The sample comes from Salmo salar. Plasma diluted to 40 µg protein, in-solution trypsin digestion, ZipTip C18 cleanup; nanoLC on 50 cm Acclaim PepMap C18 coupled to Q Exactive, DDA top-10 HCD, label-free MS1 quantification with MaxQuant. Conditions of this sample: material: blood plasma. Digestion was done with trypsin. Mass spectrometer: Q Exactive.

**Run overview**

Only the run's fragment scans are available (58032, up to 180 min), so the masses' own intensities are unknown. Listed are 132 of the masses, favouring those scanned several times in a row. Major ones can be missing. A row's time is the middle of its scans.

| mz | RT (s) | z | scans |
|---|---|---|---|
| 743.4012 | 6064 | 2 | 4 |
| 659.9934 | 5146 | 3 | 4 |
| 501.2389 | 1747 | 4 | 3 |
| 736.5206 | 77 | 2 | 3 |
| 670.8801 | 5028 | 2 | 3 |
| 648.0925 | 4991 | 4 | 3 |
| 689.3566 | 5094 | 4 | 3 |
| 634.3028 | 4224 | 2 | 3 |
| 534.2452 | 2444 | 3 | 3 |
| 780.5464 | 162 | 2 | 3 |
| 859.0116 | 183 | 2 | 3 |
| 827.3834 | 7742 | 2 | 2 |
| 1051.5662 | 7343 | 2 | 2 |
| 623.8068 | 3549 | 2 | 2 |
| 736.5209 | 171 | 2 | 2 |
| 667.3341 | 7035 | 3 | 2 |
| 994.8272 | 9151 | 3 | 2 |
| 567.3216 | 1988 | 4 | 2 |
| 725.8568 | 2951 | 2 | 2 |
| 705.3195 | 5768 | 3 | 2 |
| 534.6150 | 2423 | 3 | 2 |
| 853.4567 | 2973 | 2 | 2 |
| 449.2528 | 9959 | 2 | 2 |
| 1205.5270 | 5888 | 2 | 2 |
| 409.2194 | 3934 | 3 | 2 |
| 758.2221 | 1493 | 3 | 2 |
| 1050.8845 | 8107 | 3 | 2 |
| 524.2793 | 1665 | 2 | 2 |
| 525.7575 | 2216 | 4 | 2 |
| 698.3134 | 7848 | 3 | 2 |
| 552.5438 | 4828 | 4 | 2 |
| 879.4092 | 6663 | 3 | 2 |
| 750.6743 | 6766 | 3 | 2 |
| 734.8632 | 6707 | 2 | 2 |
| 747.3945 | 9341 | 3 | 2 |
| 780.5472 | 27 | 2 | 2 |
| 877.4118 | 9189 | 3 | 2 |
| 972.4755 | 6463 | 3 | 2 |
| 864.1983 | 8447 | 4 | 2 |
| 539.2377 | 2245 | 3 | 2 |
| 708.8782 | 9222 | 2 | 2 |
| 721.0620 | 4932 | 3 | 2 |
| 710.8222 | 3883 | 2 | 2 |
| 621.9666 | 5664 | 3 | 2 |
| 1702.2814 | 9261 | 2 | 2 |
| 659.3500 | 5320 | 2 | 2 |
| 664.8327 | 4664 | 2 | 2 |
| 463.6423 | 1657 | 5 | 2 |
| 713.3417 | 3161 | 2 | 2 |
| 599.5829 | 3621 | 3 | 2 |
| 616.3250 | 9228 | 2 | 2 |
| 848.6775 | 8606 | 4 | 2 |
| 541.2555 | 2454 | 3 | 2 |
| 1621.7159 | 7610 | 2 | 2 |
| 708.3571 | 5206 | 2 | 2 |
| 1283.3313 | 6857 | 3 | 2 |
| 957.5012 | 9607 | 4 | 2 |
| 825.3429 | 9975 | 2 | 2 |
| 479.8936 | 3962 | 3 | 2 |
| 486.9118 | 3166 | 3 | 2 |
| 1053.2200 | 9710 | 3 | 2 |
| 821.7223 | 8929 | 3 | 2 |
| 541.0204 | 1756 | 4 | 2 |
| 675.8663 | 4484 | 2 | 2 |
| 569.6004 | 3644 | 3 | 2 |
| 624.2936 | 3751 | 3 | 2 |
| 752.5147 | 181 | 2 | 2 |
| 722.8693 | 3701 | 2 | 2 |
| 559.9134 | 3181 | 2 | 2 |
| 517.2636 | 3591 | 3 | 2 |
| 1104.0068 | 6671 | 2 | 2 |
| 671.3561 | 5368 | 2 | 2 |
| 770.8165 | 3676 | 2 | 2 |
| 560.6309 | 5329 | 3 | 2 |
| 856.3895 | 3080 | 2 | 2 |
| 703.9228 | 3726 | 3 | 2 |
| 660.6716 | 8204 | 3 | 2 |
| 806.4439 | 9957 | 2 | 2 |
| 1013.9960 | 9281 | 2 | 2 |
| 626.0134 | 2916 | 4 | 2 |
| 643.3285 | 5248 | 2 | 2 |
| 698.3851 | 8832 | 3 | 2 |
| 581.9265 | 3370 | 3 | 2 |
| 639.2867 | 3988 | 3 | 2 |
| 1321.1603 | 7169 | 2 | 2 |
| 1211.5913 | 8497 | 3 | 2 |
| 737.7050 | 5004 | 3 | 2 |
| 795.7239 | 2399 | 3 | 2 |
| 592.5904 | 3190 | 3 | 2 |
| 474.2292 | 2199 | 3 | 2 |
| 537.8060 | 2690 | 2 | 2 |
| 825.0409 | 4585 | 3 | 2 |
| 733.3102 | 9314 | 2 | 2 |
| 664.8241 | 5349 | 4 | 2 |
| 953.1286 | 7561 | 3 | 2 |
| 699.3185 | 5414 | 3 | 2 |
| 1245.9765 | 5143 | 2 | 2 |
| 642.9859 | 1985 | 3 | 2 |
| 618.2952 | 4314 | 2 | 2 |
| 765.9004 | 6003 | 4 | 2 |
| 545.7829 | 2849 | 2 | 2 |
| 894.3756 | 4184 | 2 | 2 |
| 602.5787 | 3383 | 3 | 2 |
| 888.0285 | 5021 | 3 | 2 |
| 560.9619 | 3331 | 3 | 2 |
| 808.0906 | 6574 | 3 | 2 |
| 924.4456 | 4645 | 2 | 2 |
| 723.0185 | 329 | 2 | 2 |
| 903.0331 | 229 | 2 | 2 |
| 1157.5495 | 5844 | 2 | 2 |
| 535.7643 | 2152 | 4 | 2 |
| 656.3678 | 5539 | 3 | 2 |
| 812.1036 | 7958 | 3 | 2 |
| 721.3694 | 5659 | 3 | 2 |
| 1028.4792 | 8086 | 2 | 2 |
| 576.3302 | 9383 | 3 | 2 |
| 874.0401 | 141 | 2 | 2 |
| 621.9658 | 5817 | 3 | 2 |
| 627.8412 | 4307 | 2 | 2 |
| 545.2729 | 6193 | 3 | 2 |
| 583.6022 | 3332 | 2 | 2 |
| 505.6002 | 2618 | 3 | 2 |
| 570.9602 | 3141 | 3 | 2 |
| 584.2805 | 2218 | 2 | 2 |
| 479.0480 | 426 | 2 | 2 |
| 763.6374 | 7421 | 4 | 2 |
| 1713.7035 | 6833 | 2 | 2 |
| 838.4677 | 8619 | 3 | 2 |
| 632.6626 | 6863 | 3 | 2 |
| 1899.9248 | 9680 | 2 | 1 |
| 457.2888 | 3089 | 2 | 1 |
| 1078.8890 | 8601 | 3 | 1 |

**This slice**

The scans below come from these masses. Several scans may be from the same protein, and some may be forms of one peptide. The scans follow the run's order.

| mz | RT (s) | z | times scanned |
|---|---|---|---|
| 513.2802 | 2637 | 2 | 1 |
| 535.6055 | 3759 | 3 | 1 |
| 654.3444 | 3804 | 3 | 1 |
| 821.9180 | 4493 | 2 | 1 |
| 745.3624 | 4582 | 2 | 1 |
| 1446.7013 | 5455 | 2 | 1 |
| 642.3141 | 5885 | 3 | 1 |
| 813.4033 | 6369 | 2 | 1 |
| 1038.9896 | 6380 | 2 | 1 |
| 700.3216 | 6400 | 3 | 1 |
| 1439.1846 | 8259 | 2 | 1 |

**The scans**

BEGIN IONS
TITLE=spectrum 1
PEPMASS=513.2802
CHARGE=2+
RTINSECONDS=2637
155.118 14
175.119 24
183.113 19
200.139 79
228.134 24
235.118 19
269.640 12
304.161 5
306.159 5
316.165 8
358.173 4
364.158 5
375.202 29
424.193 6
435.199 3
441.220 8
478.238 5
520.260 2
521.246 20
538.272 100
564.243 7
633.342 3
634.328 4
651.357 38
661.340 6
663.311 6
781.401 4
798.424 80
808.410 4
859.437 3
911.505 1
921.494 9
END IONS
Possible peptides: {"NLFLPHER": 0.99}
From: Complement factor H (LOC106595673, A0ABM3CBC1)
Assignments: 175.119 -> y1, 200.139 -> a2, 228.134 -> b2, 235.118 -> internal PH, 269.640 -> y4++, 304.161 -> y2, 358.173 -> b3-NH3, 364.158 -> internal PHE, 375.202 -> b3, 424.193 -> y3-NH3, 441.220 -> y3, 520.260 -> y4-H2O, 521.246 -> y4-NH3, 538.272 -> y4, 633.342 -> y5-H2O, 634.328 -> y5-NH3, 651.357 -> y5, 781.401 -> y6-NH3, 798.424 -> y6, 911.505 -> y7

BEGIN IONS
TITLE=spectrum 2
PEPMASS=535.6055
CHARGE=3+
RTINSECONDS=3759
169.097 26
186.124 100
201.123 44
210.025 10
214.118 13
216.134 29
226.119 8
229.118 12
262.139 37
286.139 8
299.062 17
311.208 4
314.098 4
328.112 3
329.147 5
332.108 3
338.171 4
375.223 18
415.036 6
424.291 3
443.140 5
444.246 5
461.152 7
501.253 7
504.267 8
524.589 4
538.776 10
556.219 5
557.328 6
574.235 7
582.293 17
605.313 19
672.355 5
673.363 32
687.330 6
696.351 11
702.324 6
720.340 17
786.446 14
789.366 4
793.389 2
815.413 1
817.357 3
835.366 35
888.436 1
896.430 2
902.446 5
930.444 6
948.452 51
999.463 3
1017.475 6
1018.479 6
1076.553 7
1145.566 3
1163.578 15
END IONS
Possible peptides: {"NVDISKLDDTEIDK": 0.99}
From: Complement factor H (LOC106595673, A0ABM3CBC1)
Assignments: 186.124 -> a2, 201.123 -> internal IS, 214.118 -> b2, 216.134 -> internal SK, 229.118 -> internal DI, 262.139 -> y2, 314.098 -> internal DDT-H2O, 329.147 -> b3, 332.108 -> internal DDT, 375.223 -> y3, 444.246 -> internal DISK, 461.152 -> internal DDTE, 504.267 -> y4, 538.776 -> y9++, 582.293 -> y10++, 605.313 -> y5, 696.351 -> y12++, 702.324 -> y6-H2O, 720.340 -> y6, 817.357 -> y7-H2O, 835.366 -> y7, 930.444 -> y8-H2O, 948.452 -> y8, 1076.553 -> y9, 1145.566 -> y10-H2O, 1163.578 -> y10

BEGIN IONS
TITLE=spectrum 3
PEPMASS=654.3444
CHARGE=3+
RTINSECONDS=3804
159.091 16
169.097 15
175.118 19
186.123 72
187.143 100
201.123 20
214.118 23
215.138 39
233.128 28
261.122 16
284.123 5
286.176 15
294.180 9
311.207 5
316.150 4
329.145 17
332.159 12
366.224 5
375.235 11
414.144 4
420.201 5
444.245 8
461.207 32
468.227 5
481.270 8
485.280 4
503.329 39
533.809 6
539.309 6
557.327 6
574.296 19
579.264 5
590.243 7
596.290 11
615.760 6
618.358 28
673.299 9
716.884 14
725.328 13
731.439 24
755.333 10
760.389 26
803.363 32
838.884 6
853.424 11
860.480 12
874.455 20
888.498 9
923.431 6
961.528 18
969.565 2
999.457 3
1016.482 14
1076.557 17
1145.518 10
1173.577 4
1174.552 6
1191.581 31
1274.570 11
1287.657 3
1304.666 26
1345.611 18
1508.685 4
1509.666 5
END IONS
Against scan 2, the neutral mass is about 356.22 Da heavier. Shared peaks include scan 2's b2 and b3. Moved by the same mass: scan 2's y2 to 618.358 (y5 here), y3 to 731.439 (y6 here), y4 to 860.480 (y7 here), y5 to 961.528 (y8 here), y6 to 1076.557 (y9 here).
Possible peptides: {"NVDISKLDDTEIDKTVR": 0.99}
From: Complement factor H (LOC106595673, A0ABM3CBC1)
Assignments: 175.118 -> y1, 186.123 -> a2, 201.123 -> internal IS, 214.118 -> b2, 316.150 -> internal DIS, 329.145 -> b3, 366.224 -> y6++, 375.235 -> y3, 444.245 -> internal DISK, 481.270 -> y8++, 503.329 -> y4, 596.290 -> y10++, 618.358 -> y5, 716.884 -> y12++, 731.439 -> y6, 860.480 -> y7, 874.455 -> y15++, 961.528 -> y8, 1076.557 -> y9, 1173.577 -> y10-H2O, 1174.552 -> y10-NH3, 1191.581 -> y10, 1304.666 -> y11

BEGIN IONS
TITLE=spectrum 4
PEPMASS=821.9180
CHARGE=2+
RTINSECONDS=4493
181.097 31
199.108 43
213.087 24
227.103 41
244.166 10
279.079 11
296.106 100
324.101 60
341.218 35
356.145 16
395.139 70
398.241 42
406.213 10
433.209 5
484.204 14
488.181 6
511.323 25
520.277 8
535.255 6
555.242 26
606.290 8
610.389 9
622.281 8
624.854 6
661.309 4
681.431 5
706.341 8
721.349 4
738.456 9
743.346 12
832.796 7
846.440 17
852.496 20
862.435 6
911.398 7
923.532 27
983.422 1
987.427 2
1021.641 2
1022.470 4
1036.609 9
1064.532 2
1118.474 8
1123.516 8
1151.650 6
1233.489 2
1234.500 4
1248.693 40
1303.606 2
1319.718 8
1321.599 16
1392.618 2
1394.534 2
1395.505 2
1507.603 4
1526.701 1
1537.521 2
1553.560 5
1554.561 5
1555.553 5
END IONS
Possible peptides: {"C(cam)YAPDIANGAVIGPPK": 0.99}
From: Complement factor H (LOC106595673, A0ABM3CBC1)
Assignments: 213.087 -> internal PD, 244.166 -> y2, 296.106 -> a2, 324.101 -> b2, 341.218 -> y3, 395.139 -> b3, 398.241 -> y4, 511.323 -> y5, 610.389 -> y6, 624.854 -> y13++, 681.431 -> y7, 738.456 -> y8, 852.496 -> y9, 923.532 -> y10, 1036.609 -> y11, 1151.650 -> y12, 1248.693 -> y13, 1319.718 -> y14

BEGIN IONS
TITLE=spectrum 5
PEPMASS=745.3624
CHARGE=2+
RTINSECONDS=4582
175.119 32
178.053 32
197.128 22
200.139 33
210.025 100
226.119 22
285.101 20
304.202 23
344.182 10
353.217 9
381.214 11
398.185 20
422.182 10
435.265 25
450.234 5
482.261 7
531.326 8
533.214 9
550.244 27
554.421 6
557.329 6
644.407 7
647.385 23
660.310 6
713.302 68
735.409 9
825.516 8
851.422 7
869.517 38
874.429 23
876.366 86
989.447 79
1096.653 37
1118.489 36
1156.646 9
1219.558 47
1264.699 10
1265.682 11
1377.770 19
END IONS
Possible peptides: {"GVITELYYQC(cam)SR at M+1": 0.99}
From: a variant or close relative of Complement factor H (LOC106595673, A0ABM3CBC1)
Assignments: 175.119 -> y1, 344.182 -> internal ITE, 353.217 -> b4-H2O, 422.182 -> y3, 482.261 -> b5-H2O, 533.214 -> y4-NH3, 550.244 -> y4, 713.302 -> y5, 876.366 -> y6, 989.447 -> y7, 1118.489 -> y8, 1219.558 -> y9

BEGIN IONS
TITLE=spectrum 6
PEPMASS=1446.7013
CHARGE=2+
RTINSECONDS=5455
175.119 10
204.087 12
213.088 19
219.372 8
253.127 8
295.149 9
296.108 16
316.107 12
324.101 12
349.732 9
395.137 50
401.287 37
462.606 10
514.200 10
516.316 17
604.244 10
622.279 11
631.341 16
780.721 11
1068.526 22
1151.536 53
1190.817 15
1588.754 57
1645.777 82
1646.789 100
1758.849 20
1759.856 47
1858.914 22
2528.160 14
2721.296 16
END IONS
Possible peptides: {"C(cam)YAPDIANGAVIGPPKDNYNEDDILR at M+2": 0.80, "C(cam)YAPDIAN(deam)GAVIGPPKDNYNEDDILR at M+1": 0.10}
From: Complement factor H (LOC106595673, A0ABM3CBC1)
Assignments for the leading candidate: 175.119 -> y1, 213.088 -> internal PD, 296.108 -> a2, 324.101 -> b2, 395.137 -> b3, 401.287 -> y3, 516.316 -> y4, 631.341 -> y5, 1151.536 -> y9, 1588.754 -> y13, 1645.777 -> y14, 1646.789 -> y14 isotope, 1758.849 -> y15, 1759.856 -> y15 isotope

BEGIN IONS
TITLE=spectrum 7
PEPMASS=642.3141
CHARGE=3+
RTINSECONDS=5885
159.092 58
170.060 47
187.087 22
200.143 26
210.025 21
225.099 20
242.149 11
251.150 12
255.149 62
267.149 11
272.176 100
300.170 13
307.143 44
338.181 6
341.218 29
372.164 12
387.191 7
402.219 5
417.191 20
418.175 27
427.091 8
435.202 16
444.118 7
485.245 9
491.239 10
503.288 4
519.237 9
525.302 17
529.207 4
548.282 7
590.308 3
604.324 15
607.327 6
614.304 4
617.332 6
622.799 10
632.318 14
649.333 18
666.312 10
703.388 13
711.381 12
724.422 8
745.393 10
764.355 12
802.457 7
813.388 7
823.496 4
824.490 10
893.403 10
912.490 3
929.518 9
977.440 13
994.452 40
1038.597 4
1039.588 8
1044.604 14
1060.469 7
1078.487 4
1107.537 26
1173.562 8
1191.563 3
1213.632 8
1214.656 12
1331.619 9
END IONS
Possible peptides: {"WIFFSHLTEDTIQC(cam)K": 0.99}
From: Complement factor H (LOC106595673, A0ABM3CBC1)
Assignments: 159.092 -> imm(W), 225.099 -> internal SH, 242.149 -> internal IQ, 251.150 -> internal HL, 272.176 -> a2, 300.170 -> b2, 307.143 -> y2, 338.181 -> internal SHL, 372.164 -> internal FSH, 417.191 -> y3-H2O, 418.175 -> y3-NH3, 435.202 -> y3, 519.237 -> internal FFSH, 548.282 -> y4, 622.799 -> y10++, 649.333 -> y5, 666.312 -> y11++, 764.355 -> y6, 813.388 -> y13++, 893.403 -> y7, 977.440 -> y8-NH3, 994.452 -> y8, 1107.537 -> y9, 1331.619 -> y11

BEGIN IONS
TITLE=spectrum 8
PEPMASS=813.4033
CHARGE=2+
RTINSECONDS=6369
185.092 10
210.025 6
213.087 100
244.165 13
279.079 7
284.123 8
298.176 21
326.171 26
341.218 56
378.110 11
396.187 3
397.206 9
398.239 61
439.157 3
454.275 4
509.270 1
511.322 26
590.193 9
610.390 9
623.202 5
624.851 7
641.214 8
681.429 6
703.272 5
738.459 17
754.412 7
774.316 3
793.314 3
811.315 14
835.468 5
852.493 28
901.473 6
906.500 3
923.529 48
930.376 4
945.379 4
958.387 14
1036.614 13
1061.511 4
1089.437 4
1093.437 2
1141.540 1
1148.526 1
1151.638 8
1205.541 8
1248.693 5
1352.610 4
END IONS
Compared with scan 4, the neutral mass is about 17.03 Da lighter. Recurring here: scan 4's y6, y7, y9, y10, y11, y12, y13 and y13++. Moved by the same mass: that scan's b3 to 378.110.
Possible peptides: {"C(pyrocam)YAPDIANGAVIGPPK": 0.70}
From: Complement factor H (LOC106595673, A0ABM3CBC1), if the peptide is right
Assignments: 185.092 -> internal PD-CO, 213.087 -> internal PD, 244.165 -> y2, 279.079 -> a2, 284.123 -> internal APD, 326.171 -> internal PDI, 341.218 -> y3, 378.110 -> b3, 397.206 -> internal APDI, 398.239 -> y4, 511.322 -> y5, 590.193 -> b5, 610.390 -> y6, 624.851 -> y13++, 681.429 -> y7, 703.272 -> b6, 774.316 -> b7, 835.468 -> y9-NH3, 852.493 -> y9, 906.500 -> y10-NH3, 923.529 -> y10, 945.379 -> b9, 1036.614 -> y11, 1151.638 -> y12, 1248.693 -> y13

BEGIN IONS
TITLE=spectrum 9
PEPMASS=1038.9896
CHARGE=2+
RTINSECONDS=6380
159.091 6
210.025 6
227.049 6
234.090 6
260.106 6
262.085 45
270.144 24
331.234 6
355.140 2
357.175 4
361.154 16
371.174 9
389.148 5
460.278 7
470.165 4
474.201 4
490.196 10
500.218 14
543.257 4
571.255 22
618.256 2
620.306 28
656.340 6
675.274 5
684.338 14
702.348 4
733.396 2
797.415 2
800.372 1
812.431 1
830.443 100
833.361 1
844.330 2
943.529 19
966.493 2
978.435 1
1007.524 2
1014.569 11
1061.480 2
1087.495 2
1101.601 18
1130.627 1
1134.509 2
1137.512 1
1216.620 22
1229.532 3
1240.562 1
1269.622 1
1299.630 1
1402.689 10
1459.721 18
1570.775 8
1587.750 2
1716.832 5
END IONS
Possible peptides: {"TC(cam)VEQGWDSALPIC(cam)EALK": 0.99}
From: Complement factor H (LOC106595673, A0ABM3CBC1)
Assignments: 159.091 -> imm(W), 234.090 -> a2, 260.106 -> internal C(cam)V, 262.085 -> b2, 331.234 -> y3, 357.175 -> internal VEQ, 361.154 -> b3, 371.174 -> internal PIC(cam), 389.148 -> internal C(cam)VE, 460.278 -> y4, 474.201 -> internal IC(cam)EA, 490.196 -> b4, 500.218 -> internal PIC(cam)E, 571.255 -> internal PIC(cam)EA, 618.256 -> b5, 620.306 -> y5, 675.274 -> b6, 684.338 -> internal PIC(cam)EAL, 733.396 -> y6, 812.431 -> y7-H2O, 830.443 -> y7, 844.330 -> b7-NH3, 943.529 -> y8, 1014.569 -> y9, 1101.601 -> y10, 1216.620 -> y11, 1229.532 -> b11-H2O, 1402.689 -> y12, 1459.721 -> y13, 1570.775 -> y14-NH3, 1716.832 -> y15

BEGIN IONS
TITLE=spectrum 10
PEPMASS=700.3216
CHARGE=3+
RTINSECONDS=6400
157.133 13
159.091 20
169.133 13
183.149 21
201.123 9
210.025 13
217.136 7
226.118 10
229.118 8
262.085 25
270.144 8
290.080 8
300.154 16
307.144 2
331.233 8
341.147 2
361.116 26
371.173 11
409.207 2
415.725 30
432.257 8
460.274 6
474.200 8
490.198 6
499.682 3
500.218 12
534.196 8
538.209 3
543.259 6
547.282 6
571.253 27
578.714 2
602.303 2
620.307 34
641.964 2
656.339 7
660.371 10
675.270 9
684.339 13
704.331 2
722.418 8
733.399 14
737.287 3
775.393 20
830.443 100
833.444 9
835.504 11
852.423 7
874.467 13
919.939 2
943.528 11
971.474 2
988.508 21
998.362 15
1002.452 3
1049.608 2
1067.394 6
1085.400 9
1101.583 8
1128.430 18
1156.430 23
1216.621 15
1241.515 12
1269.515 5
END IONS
Compared with scan 9, this peptide measures about 21.98 Da heavier. Recurring here: that scan's b6, y3, y4, y5, y6, y7, y8 and y10.
Possible peptides: {"TC(cam)VEQGWDSALPIC(cam)EALK + a sodium ion in place of a proton (+21.982 Da) (site open)": 0.90}
From: Complement factor H (LOC106595673, A0ABM3CBC1)
Assignments: 159.091 -> imm(W), 201.123 -> internal VE-CO, 229.118 -> internal VE, 262.085 -> b2, 290.080 -> internal C(cam)E, 331.233 -> y3, 361.116 -> internal C(cam)EA, 371.173 -> internal PIC(cam), 415.725 -> y7++, 460.274 -> y4, 474.200 -> internal IC(cam)EA, 490.198 -> b4, 500.218 -> internal PIC(cam)E, 571.253 -> internal PIC(cam)EA, 602.303 -> y5-H2O, 620.307 -> y5, 675.270 -> b6, 684.339 -> internal PIC(cam)EAL, 704.331 -> y12-NH3++, 733.399 -> y6, 830.443 -> y7, 943.528 -> y8, 998.362 -> b8, 1067.394 -> b9-H2O, 1085.400 -> b9, 1101.583 -> y10, 1128.430 -> a10, 1156.430 -> b10, 1241.515 -> a11, 1269.515 -> b11

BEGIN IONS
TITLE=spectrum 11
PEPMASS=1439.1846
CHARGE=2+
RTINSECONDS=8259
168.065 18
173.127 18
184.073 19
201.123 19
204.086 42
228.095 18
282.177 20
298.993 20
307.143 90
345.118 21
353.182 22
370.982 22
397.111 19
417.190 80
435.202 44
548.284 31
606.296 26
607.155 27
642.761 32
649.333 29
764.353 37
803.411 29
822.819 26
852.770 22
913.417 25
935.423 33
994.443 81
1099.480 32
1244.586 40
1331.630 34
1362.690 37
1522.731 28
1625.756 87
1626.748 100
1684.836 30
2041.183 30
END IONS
Compared with scan 7, this peptide measures about 952.43 Da heavier. Recurring here: scan 7's y2, y3, y4, y5, y6, y8 and y11.
Possible peptides: {"VTVTC(cam)TSGFWIFFSHLTEDTIQC(cam)K": 0.90}
From: Complement factor H (LOC106595673, A0ABM3CBC1)
Assignments: 173.127 -> a2, 201.123 -> b2, 282.177 -> b3-H2O, 307.143 -> y2, 417.190 -> y3-H2O, 435.202 -> y3, 548.284 -> y4, 649.333 -> y5, 764.353 -> y6, 935.423 -> b9-H2O, 994.443 -> y8, 1244.586 -> y10, 1331.630 -> y11, 1625.756 -> y13, 1626.748 -> y13 isotope

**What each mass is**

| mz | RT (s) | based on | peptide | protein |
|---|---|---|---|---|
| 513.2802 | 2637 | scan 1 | NLFLPHER | Complement factor H (A0ABM3CBC1) |
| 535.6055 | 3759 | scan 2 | NVDISKLDDTEIDK | Complement factor H (A0ABM3CBC1) |
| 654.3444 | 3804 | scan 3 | NVDISKLDDTEIDKTVR | Complement factor H (A0ABM3CBC1) |
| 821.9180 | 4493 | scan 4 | C(cam)YAPDIANGAVIGPPK | Complement factor H (A0ABM3CBC1) |
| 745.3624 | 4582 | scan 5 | GVITELYYQC(cam)SR at M+1 | a variant or close relative of Complement factor H (A0ABM3CBC1) |
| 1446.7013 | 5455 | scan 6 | C(cam)YAPDIANGAVIGPPKDNYNEDDILR at M+2 (uncertain) | Complement factor H (A0ABM3CBC1) |
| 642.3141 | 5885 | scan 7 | WIFFSHLTEDTIQC(cam)K | Complement factor H (A0ABM3CBC1) |
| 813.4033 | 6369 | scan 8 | C(pyrocam)YAPDIANGAVIGPPK (uncertain) | Complement factor H (A0ABM3CBC1), if the peptide is right |
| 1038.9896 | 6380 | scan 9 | TC(cam)VEQGWDSALPIC(cam)EALK | Complement factor H (A0ABM3CBC1) |
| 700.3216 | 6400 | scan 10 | TC(cam)VEQGWDSALPIC(cam)EALK with a sodium ion in place of a proton (+21.982 Da) (unlocalised) | Complement factor H (A0ABM3CBC1) |
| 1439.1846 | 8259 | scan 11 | VTVTC(cam)TSGFWIFFSHLTEDTIQC(cam)K | Complement factor H (A0ABM3CBC1) |

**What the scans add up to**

- Scans 1, 2, 3, 4, 5, 6, 7, 9, 10 and 11: 9 peptides of Complement factor H (LOC106595673, A0ABM3CBC1) or of its close relatives. Scan 8 may belong here too.